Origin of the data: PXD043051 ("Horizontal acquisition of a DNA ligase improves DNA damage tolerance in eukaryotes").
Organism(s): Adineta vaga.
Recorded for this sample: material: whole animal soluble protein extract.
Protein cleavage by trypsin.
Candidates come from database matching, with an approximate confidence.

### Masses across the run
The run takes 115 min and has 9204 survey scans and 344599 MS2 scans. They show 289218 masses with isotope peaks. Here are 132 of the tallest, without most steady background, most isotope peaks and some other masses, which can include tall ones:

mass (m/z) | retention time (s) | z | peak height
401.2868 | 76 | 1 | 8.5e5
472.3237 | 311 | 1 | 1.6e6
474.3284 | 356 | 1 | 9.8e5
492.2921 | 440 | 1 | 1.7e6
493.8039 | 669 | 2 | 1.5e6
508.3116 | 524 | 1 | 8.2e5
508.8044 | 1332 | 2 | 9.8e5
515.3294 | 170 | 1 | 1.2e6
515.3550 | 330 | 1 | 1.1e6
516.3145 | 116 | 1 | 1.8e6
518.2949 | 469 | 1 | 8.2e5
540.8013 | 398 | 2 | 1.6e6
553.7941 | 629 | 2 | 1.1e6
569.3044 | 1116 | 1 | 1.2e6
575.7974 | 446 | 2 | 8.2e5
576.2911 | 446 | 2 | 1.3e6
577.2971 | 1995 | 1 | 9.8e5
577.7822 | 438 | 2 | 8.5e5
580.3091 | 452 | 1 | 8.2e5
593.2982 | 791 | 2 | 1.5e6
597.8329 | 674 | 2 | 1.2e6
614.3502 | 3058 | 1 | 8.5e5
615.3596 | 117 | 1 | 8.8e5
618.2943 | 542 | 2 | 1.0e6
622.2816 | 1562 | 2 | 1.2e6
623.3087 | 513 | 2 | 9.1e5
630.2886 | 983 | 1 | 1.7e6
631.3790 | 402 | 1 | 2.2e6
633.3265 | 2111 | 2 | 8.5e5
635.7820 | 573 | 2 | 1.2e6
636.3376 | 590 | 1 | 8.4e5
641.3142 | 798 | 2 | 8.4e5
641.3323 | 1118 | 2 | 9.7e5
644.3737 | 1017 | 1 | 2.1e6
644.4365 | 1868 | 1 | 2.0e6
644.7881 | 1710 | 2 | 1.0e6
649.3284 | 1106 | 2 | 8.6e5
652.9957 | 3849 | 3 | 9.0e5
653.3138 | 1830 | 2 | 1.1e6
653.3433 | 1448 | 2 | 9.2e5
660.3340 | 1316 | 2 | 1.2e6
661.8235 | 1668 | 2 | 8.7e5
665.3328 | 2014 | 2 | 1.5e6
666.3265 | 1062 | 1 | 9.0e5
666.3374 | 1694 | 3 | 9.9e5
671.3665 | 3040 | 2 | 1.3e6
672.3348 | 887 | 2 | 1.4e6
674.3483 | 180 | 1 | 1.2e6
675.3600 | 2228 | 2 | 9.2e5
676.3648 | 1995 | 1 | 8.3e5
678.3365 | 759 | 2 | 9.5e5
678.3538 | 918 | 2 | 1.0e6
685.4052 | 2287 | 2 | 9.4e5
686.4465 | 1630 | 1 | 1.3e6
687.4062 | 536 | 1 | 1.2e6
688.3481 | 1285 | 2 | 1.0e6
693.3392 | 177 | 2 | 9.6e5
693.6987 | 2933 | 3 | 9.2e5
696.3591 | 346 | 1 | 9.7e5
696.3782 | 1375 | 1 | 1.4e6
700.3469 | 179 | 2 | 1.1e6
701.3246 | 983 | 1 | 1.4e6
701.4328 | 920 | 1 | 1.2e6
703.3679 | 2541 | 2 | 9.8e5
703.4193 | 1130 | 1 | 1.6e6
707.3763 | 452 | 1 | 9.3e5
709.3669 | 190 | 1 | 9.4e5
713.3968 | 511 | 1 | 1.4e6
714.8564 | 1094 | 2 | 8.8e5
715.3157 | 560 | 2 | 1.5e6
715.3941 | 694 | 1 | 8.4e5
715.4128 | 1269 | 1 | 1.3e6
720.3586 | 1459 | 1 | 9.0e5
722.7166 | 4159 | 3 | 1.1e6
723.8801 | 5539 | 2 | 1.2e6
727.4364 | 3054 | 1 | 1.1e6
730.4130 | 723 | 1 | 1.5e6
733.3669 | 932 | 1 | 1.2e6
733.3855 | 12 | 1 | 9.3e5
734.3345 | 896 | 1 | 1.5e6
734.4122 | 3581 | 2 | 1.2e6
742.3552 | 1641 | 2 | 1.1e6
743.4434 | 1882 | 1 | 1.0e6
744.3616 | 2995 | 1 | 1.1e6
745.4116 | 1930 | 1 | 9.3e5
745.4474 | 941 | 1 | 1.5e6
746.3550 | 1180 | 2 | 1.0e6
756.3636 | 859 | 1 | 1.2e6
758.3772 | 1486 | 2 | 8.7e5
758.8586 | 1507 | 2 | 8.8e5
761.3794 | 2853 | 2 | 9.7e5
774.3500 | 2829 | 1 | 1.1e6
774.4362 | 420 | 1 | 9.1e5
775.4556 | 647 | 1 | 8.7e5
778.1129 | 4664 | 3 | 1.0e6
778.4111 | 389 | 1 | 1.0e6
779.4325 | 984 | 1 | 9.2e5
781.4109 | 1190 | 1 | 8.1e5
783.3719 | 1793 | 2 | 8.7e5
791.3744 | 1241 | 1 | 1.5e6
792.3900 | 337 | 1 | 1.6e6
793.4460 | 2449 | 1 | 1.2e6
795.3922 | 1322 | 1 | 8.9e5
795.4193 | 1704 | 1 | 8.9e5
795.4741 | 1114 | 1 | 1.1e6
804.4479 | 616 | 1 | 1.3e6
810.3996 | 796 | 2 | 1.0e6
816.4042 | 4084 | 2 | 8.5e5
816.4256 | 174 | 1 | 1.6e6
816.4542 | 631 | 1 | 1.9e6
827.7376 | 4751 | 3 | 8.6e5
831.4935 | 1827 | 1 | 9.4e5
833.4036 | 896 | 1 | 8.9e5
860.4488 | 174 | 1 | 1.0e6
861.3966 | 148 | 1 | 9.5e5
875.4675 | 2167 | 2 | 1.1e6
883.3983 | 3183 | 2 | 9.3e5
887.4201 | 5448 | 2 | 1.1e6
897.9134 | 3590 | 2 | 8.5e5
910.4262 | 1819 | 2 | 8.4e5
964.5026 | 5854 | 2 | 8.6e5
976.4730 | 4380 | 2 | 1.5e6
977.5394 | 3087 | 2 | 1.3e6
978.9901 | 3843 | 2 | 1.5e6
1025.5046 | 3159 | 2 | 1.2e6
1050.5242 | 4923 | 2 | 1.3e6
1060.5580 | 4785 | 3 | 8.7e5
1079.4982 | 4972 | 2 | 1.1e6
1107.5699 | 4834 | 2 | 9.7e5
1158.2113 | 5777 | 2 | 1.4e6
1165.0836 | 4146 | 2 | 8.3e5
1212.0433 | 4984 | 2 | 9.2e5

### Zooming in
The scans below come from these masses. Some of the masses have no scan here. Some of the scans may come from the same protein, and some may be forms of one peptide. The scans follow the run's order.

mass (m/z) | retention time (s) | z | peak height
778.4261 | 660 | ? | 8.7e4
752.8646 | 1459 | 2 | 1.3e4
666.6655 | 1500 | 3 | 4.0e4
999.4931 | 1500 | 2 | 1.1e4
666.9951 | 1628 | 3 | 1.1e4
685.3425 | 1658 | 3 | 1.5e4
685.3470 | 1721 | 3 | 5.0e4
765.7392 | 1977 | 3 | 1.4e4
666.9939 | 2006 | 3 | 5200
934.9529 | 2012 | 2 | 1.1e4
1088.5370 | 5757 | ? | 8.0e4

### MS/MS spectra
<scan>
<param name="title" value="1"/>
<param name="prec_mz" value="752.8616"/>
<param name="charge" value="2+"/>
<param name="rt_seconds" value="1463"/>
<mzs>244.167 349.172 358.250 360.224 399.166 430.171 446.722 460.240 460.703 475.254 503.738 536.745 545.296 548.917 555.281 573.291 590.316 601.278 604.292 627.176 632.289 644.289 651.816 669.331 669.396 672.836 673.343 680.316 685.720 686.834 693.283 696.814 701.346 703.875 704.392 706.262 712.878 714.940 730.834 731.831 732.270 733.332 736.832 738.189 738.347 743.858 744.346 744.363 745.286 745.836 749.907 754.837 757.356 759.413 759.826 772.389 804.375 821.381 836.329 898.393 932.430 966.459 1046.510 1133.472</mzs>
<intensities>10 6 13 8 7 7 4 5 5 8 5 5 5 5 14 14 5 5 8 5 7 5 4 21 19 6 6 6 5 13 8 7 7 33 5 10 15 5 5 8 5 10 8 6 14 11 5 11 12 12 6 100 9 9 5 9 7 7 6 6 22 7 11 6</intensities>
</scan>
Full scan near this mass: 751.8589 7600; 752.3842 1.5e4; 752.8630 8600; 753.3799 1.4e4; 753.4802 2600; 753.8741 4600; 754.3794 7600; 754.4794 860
Proposed sequence: TTEQLQAEEDKVN
Probability correct: 99%
Identified fragments:
ion	m/z
y3 +KVN	360.224
y4 +D	475.254
y5 +E	604.292
y6 +E	733.332
y7 +A	804.375
y8 +Q	932.430
y11^2 +EQL	651.816
b5	573.291
b6 +Q	701.346
b7 +A	772.389
b12^2	686.834
b5-H2O	555.281
a5	545.296
p-H2O^2	743.858
p-NH3^2	744.346
p-H2O^2 M+1	744.363

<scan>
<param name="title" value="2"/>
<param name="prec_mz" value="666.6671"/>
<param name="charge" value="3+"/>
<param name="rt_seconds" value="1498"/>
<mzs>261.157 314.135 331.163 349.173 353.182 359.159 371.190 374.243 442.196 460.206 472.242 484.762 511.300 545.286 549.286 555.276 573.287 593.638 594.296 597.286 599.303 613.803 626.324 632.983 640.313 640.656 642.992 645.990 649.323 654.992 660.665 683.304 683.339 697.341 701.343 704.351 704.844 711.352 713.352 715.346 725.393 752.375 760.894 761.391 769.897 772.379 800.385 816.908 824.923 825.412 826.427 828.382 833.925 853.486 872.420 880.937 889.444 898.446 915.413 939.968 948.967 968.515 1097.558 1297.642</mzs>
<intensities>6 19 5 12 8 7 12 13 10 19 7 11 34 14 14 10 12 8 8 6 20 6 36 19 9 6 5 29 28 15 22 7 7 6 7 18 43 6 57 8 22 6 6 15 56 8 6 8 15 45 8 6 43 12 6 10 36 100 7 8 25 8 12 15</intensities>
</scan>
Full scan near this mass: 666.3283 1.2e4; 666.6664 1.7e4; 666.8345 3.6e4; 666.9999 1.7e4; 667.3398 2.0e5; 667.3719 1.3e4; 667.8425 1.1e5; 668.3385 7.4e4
Relative to scan 1, the neutral mass is about 493.27 Da heavier. Recurring here: that scan's b5, b6 and b7. Moved by the same mass, divided by the ion's charge: that scan's y3 to 853.486 (y7 here), y4 to 968.515 (y8 here), y5 to 1097.558 (y9 here), y7 to 1297.642 (y11 here), y11^2 to 898.446 (y15^2 here).
Proposed sequence: TTEQLQAEEDKVN[+0.9840]HLNK
Probability correct: 99%
Identified fragments:
ion	m/z
y2 +NK	261.157
y3 +L	374.243
y4 +H	511.300
y5 +N[+0.9840]	626.324
y6 +V	725.393
y7 +K	853.486
y8 +D	968.515
y8^2	484.762
y9 +E	1097.558
y9^2	549.286
y10^2 +E	613.803
y11 +A	1297.642
y11^2	649.323
y12^2 +Q	713.352
y13^2 +L	769.897
y14^2 +Q	833.925
y15^2 +E	898.446
y15^3	599.303
y16^2 +T	948.967
y16^3	632.983
b4	460.206
b5 +L	573.287
b6 +Q	701.343
b7 +A	772.379
y11-H2O^2	640.313
y12-H2O^2	704.351
y12-NH3^2	704.844
y13-H2O^2	760.894
y13-NH3^2	761.391
y14-H2O^2	824.923
y14-NH3^2	825.412
y15-H2O^2	889.444
y16-H2O^2	939.968
b3-H2O	314.135
b4-H2O	442.196
b5-H2O	555.276
b6-H2O	683.339
p-H2O^3	660.665
int(EQL-H2O)	353.182
int(TEQ)	359.159
int(EQL)	371.190
int(TEQL)	472.242

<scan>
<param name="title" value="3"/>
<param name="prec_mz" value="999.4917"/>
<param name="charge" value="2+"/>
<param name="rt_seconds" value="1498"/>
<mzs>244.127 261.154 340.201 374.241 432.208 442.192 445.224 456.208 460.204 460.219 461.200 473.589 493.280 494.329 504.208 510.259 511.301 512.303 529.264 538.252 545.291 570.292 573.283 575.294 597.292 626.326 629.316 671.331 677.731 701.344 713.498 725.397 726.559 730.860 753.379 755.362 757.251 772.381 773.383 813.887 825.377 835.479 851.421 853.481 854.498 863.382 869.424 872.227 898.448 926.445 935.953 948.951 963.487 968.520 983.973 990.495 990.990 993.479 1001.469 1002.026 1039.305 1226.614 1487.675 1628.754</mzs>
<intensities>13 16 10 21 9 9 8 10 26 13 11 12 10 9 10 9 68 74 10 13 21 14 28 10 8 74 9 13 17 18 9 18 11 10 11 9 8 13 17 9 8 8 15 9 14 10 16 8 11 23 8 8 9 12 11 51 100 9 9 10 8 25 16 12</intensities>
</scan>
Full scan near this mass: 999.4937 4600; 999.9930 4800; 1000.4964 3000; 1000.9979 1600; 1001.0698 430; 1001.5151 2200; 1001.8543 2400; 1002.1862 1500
Same neutral mass as scan 2, in a different charge state and at about the same time. Recurring here: that scan's y3, y4, y5, y6, y7, y8, y15^2 and y16^2.
Proposed sequence: TTEQLQAEEDKVN[+0.9840]HLNK
Probability correct: 99%
Identified fragments:
ion	m/z
y2 +NK	261.154
y3 +L	374.241
y4 +H	511.301
y5 +N[+0.9840]	626.326
y6 +V	725.397
y7 +K	853.481
y8 +D	968.520
y10 +EE	1226.614
y15^2	898.448
y16^2 +T	948.951
b4	460.204
b5 +L	573.283
b6 +Q	701.344
b7 +A	772.381
b13	1487.675
b15^2 +HL	869.424
b16^2 +N	926.445
y2-NH3	244.127
b4-H2O	442.192
b7-NH3	755.362
a4	432.208
a5	545.291
p-H2O^2	990.495
p-NH3^2	990.990

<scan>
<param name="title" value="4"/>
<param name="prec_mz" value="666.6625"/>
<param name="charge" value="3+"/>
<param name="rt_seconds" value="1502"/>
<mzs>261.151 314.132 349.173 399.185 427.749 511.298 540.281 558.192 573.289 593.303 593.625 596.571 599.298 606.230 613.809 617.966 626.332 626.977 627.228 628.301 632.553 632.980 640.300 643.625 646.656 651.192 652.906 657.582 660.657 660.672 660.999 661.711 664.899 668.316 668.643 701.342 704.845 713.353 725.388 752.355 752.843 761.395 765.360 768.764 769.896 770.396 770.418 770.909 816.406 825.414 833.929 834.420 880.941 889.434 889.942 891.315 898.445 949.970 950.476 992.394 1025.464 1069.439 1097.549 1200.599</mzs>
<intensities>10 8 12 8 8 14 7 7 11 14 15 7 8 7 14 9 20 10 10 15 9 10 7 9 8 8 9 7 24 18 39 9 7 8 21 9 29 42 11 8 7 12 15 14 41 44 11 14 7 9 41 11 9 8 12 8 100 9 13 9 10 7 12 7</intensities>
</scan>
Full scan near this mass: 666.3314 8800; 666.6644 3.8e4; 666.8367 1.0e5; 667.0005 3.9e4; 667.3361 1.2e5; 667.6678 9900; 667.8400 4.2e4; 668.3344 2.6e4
The same neutral mass as scan 3, at another charge and at about the same time. The peaks in common include scan 3's b5, b6, y2, y4, y5, y6 and y15^2.
Proposed sequence: TTEQLQAEEDKVN[+0.9840]HLNK
Probability correct: 95%
Identified fragments:
ion	m/z
y2 +NK	261.151
y4 +HL	511.298
y5 +N[+0.9840]	626.332
y6 +V	725.388
y9 +EDK	1097.549
y10^2 +E	613.809
y12^2 +QA	713.353
y13^2 +L	769.896
y14^2 +Q	833.929
y15^2 +E	898.445
y15^3	599.298
y16^3 +T	632.980
b5	573.289
b6 +Q	701.342
y9-H2O^2	540.281
y12-NH3^2	704.845
y13-NH3^2	761.395
y14-NH3^2	825.414
y15-H2O^2	889.434
y15-NH3^2	889.942
b3-H2O	314.132
b11-H2O^2	628.301
p-H2O^3	660.657
p-NH3^3	660.999
y13^2 M+1	770.396

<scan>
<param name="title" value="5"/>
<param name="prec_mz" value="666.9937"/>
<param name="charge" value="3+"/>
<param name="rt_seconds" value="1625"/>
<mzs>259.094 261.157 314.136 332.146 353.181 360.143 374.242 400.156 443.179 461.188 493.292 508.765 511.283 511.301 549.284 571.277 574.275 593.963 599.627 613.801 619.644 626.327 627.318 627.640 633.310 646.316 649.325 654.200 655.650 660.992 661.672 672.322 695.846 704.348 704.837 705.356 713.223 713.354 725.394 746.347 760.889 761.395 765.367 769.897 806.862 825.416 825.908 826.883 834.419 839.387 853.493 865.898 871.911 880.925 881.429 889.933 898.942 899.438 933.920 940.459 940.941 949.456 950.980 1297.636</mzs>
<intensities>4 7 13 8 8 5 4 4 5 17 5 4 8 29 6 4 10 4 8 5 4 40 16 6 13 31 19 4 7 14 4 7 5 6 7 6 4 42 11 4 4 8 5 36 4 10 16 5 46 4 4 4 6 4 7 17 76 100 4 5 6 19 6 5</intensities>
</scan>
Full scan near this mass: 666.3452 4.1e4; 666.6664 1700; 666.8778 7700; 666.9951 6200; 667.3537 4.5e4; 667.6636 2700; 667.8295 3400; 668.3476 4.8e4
Proposed sequence: TTEELQAEEDKVN[+0.9840]HINK
Probability correct: 50%
Close rivals: TTEELQAEEDKVN[+0.9840]HLNK (confidence 50%)
The I/L forms fit the peaks equally well.
Identified fragments (first sequence):
ion	m/z
y2 +NK	261.157
y3 +I	374.242
y4 +H	511.301
y5 +N[+0.9840]	626.327
y6 +V	725.394
y7 +K	853.493
y9^2 +ED	549.284
y10^2 +E	613.801
y11 +A	1297.636
y11^2	649.325
y12^2 +Q	713.354
y13^2 +L	769.897
y14^2 +E	834.419
y15^2 +E	898.942
y15^3	599.627
y16^2 +T	949.456
y16^3	633.310
b3 +TTE	332.146
b4 +E	461.188
b5 +L	574.275
y4-H2O	493.292
y12-H2O^2	704.348
y12-NH3^2	704.837
y13-H2O^2	760.889
y14-H2O^2	825.416
y14-NH3^2	825.908
y15-H2O^2	889.933
y16-H2O^2	940.459
y16-NH3^2	940.941
b3-H2O	314.136
b4-H2O	443.179
p-H2O^3	660.992
int(EE)	259.094
int(TEE)	360.143
y15^2 M+1	899.438

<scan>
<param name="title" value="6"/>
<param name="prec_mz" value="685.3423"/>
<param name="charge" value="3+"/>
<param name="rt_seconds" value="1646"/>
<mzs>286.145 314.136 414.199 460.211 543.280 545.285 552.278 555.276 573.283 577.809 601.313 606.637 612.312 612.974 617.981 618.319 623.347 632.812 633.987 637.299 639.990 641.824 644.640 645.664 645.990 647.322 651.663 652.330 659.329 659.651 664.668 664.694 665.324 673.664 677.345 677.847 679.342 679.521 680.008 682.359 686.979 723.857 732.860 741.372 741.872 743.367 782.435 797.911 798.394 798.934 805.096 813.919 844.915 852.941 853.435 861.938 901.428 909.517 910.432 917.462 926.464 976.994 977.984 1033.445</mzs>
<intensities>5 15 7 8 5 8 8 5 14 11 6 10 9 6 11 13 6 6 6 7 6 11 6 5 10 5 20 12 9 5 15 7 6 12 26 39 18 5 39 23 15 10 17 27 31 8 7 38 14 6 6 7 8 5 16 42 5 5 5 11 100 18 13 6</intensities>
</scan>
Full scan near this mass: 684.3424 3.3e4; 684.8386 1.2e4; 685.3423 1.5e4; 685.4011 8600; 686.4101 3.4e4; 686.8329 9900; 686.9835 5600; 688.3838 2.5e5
Compared with scan 2, this peptide measures about 56.03 Da heavier. The peaks in common include that scan's b4 and b5. Moved by the same mass, divided by the ion's charge: scan 2's y5 to 682.359, y7 to 909.517, y10^2 to 641.824, y11^2 to 677.345, y12^2 to 741.372.
Proposed sequence: TTEQLQAEEDKVNH[+57.0215]LNK
Probability correct: 50%
Close rivals: TTEQLQAEEDKVNHLNK[+57.0215] (confidence 15%)
The peaks do not settle the modification site.
Identified fragments (first sequence):
ion	m/z
y5	682.359
y7 +KV	909.517
y10^2 +EED	641.824
y11^2 +A	677.345
y12^2 +Q	741.372
y13^2 +L	797.911
y14^2 +Q	861.938
y15^2 +E	926.464
y15^3	617.981
y16^2 +T	976.994
y16^3	651.663
b4	460.211
b5 +L	573.283
b8 +QAE	901.428
b11^2 +EDK	637.299
y5-NH3	665.324
y10-H2O^2	632.812
y12-NH3^2	732.860
y14-H2O^2	852.941
y14-NH3^2	853.435
y15-H2O^2	917.462
b3-H2O	314.136
b5-H2O	555.276
p-H2O^3	679.342
y15^3 M+1	618.319
y11^2 M+1	677.847
y12^2 M+1	741.872

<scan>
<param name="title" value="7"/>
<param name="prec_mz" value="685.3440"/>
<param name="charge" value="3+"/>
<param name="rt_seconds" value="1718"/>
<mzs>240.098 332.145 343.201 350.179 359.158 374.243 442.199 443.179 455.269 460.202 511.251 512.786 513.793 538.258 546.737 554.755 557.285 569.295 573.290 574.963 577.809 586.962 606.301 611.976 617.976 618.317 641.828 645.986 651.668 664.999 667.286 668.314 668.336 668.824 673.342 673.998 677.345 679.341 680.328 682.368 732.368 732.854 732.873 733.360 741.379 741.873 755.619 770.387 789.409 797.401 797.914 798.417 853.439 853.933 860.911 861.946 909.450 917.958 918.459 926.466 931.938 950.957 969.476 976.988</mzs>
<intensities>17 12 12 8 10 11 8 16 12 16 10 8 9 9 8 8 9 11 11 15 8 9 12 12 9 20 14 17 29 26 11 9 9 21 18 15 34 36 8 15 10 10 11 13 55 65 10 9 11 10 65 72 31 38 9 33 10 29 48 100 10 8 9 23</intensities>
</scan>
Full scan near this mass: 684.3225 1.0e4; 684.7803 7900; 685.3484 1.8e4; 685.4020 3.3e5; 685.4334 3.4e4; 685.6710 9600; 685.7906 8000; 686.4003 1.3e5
Against scan 2, this peptide measures about 56.03 Da heavier. Recurring here: that scan's b4, b5 and y3. Shifted by that mass, divided by the ion's charge: scan 2's y5 to 682.368, y8^2 to 512.786, y10^2 to 641.828, y11^2 to 677.345, y12^2 to 741.379.
Proposed sequence: TTEQLQAEEDKVNH[+57.0215]LNK
Probability correct: 60%
Close rivals: TTEQLQAEEDK[+57.0215]VNHLNK (confidence 5%)
The peaks do not settle the modification site.
Identified fragments (first sequence):
ion	m/z
y3 +LNK	374.243
y5 +NH[+57.0215]	682.368
y7^2 +KV	455.269
y8^2 +D	512.786
y10^2 +EE	641.828
y11^2 +A	677.345
y12^2 +Q	741.379
y13^2 +L	797.914
y14^2 +Q	861.946
y14^3	574.963
y15^2 +E	926.466
y16^2 +T	976.988
y16^3	651.668
b3 +TTE	332.145
b4 +Q	460.202
b5 +L	573.290
y11-H2O^2	668.336
y11-NH3^2	668.824
y12-H2O^2	732.368
y12-NH3^2	732.854
y13-NH3^2	789.409
y14-NH3^2	853.439
y15-NH3^2	917.958
b4-H2O	442.199
b4-NH3	443.179
p-H2O^3	679.341
int(DKV)	343.201
int(TEQ)	359.158
y12-H2O^2 M+1	732.873
y12-NH3^2 M+1	733.360
y13^2 M+1	798.417
y14-NH3^2 M+1	853.933
y15-NH3^2 M+1	918.459

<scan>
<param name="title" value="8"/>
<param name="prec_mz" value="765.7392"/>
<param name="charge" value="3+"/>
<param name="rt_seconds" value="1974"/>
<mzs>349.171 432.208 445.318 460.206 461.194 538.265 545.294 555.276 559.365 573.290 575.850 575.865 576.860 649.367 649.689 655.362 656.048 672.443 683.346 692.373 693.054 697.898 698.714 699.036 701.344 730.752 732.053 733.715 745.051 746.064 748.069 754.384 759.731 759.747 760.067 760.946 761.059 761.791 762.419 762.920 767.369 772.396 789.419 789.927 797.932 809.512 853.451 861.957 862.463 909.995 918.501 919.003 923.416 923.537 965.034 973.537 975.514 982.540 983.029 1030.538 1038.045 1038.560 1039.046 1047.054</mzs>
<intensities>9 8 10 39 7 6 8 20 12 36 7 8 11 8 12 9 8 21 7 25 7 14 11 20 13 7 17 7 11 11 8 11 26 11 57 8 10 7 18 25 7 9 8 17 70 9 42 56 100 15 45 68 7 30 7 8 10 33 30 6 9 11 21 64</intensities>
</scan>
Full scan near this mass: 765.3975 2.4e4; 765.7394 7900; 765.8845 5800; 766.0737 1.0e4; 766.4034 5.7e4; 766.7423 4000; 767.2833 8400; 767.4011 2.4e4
Against scan 1, the neutral mass is about 790.49 Da heavier. The peaks in common include that scan's b5, b6 and b7. Shifted by that mass, divided by the ion's charge: that scan's y11^2 to 1047.054 (y17^2 here).
Proposed sequence: TTEQLQAEEDKVNHLNK[+57.0215]LK
Probability correct: 65%
Close rivals: TTEQLQAEEDKVNHLNKLK[+57.0215] (confidence 5%)
The peaks do not settle the modification site.
Identified fragments (first sequence):
ion	m/z
y3 +K[+57.0215]LK	445.318
y4 +N	559.365
y5 +L	672.443
y6 +H	809.512
y7 +N	923.537
y9^2 +KV	575.850
y11^2 +ED	697.898
y12^2 +E	762.419
y13^2 +A	797.932
y14^2 +Q	861.957
y15^2 +L	918.501
y16^2 +Q	982.540
y16^3	655.362
y17^2 +E	1047.054
y18^3 +T	732.053
b4	460.206
b5 +L	573.290
b6 +Q	701.344
b7 +A	772.396
y13-NH3^2	789.419
y14-NH3^2	853.451
y15-NH3^2	909.995
y16-H2O^2	973.537
y17-H2O^2	1038.045
b5-H2O	555.276
b6-H2O	683.346
b7-H2O	754.384
a4	432.208
a5	545.294
p-H2O^3	759.731
p-NH3^3	760.067
y12^2 M+1	762.920
y14^2 M+1	862.463
y15^2 M+1	919.003

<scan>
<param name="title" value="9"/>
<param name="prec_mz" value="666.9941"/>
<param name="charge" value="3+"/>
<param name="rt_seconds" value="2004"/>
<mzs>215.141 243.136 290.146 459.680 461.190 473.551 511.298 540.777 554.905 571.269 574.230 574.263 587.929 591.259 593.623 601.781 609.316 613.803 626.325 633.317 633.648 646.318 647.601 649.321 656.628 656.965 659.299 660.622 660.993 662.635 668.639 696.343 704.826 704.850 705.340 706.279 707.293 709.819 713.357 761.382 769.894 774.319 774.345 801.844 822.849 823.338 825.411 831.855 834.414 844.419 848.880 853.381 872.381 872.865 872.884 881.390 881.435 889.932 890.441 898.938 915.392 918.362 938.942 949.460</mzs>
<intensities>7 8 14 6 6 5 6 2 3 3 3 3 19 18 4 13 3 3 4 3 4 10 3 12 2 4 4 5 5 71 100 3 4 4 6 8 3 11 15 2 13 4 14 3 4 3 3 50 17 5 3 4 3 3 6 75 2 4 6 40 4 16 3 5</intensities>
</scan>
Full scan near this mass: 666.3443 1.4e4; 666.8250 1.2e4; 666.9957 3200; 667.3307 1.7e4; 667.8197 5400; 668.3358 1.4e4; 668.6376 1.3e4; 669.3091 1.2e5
Proposed sequence: TTEELQAEEDKVN[+0.9840]HINK
Probability correct: 35%
Close rivals: TTEELQAEEDKVN[+0.9840]HLNK (confidence 35%)
The I/L forms fit the peaks equally well.
Identified fragments (first sequence):
ion	m/z
y4	511.298
y5 +N[+0.9840]	626.325
y10^2	613.803
y11^2 +A	649.321
y12^2 +Q	713.357
y13^2 +L	769.894
y14^2 +E	834.414
y15^2 +E	898.938
y16^2 +T	949.460
b4	461.190
y13-NH3^2	761.382
y14-H2O^2	825.411
y15-H2O^2	889.932
p-H2O^3	660.993
y15-H2O^2 M+1	890.441

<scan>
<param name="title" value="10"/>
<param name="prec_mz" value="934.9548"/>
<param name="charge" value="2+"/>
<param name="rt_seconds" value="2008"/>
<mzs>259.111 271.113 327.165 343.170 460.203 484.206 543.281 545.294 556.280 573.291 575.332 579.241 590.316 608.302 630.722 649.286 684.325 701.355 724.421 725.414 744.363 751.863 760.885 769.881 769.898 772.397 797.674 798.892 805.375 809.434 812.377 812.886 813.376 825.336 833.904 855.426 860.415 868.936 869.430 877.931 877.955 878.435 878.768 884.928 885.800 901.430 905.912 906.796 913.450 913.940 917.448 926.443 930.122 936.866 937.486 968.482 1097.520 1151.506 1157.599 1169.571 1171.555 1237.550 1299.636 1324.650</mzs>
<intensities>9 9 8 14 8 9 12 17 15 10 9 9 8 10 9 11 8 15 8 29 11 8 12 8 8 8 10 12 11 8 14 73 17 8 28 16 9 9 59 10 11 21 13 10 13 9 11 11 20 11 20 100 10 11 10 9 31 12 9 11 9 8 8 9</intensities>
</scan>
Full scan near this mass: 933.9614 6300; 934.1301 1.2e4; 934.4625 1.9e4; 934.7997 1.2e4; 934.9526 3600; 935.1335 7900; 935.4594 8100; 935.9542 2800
Relative to scan 1, the neutral mass is about 364.19 Da heavier. Recurring here: that scan's b5, b6 and b7. Moved by the same mass, divided by the ion's charge: that scan's b12^2 to 868.936 (b15^2 here), y3 to 724.421 (y6 here), y5 to 968.482 (y8 here), y6 to 1097.520 (y9 here), y11^2 to 833.904 (y14^2 here).
Proposed sequence: TTEQLQAEEDKVNHLN
Probability correct: 99%
Identified fragments:
ion	m/z
y6	724.421
y8 +ED	968.482
y9 +E	1097.520
y14^2	833.904
b4	460.203
b5 +L	573.291
b6 +Q	701.355
b7 +A	772.397
b8 +E	901.430
b14^2	812.377
b15^2 +L	868.936
y13-NH3^2	760.885
b6-NH3	684.325
b15-NH3^2	860.415
a5	545.294
p-NH3^2	926.443

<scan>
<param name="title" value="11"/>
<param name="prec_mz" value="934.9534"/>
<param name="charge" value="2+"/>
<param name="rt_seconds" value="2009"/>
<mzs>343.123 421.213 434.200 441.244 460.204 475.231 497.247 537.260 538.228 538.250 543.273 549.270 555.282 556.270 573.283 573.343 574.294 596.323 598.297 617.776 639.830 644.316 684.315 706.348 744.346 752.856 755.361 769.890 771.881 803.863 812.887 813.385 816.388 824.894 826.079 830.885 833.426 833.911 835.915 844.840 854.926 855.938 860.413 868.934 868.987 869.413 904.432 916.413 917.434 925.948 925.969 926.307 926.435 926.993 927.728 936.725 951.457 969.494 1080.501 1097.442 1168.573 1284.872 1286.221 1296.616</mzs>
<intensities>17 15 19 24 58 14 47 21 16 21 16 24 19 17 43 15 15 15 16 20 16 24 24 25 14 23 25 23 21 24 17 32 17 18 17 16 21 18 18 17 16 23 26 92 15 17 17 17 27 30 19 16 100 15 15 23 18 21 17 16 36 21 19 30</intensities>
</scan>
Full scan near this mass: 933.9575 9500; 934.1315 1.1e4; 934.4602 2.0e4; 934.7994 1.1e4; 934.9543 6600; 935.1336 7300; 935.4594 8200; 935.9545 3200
Same precursor as scan 10 and at about the same time. Shared peaks include scan 10's b4, b5, b15^2 and y14^2.
Proposed sequence: TTEQLQAEEDKVNHLN
Probability correct: 99%
Identified fragments:
ion	m/z
y4	497.247
y5 +V	596.323
y9^2	549.270
y10 +A	1168.573
y11 +Q	1296.616
y14^2 +EQL	833.911
b4	460.204
b5 +L	573.283
b15^2	868.934
y8-NH3	951.457
y9-NH3	1080.501
y14-H2O^2	824.894
b5-H2O	555.282
b5-NH3	556.270
b6-NH3	684.315
b7-NH3	755.361
b14-NH3^2	803.863
b15-NH3^2	860.413
p-H2O^2	925.948
p-NH3^2	926.435

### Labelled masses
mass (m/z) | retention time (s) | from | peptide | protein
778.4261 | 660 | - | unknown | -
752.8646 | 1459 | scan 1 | TTEQLQAEEDKVN | Myosin heavy chain (A0A814KYG7)
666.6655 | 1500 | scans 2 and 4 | TTEQLQAEEDKVN[+0.9840]HLNK | Myosin heavy chain (A0A814KYG7)
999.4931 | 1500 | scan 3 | TTEQLQAEEDKVN[+0.9840]HLNK | Myosin heavy chain (A0A814KYG7)
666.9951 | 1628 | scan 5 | TTEELQAEEDKVN[+0.9840]HINK (I or L uncertain) | Myosin heavy chain (A0A814KYG7) (or a close relative)
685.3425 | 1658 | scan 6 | TTEQLQAEEDKVNH[+57.0215]LNK (uncertain) | Myosin heavy chain (A0A814KYG7), if the peptide is right
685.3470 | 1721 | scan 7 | TTEQLQAEEDKVNH[+57.0215]LNK (uncertain) | Myosin heavy chain (A0A814KYG7), if the peptide is right
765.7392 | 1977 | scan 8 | TTEQLQAEEDKVNHLNK[+57.0215]LK (uncertain) | Myosin heavy chain (A0A814KYG7), if the peptide is right
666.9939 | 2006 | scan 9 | TTEELQAEEDKVN[+0.9840]HINK (only a guess) | Myosin heavy chain (A0A814KYG7) (or a close relative), if the peptide is right
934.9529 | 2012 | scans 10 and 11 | TTEQLQAEEDKVNHLN | Myosin heavy chain (A0A814KYG7)
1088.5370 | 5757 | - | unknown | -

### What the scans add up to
- Scans 1, 2, 3, 4, 5, 10 and 11: 4 peptides of Myosin heavy chain (EDS130_LOCUS17796, A0A814KYG7, Adineta ricciae). These scans cover residues 1012-1028 of its 2309 residues. 1 of the peptides could also come from a close relative. Scans 6, 7, 8 and 9 may belong here too.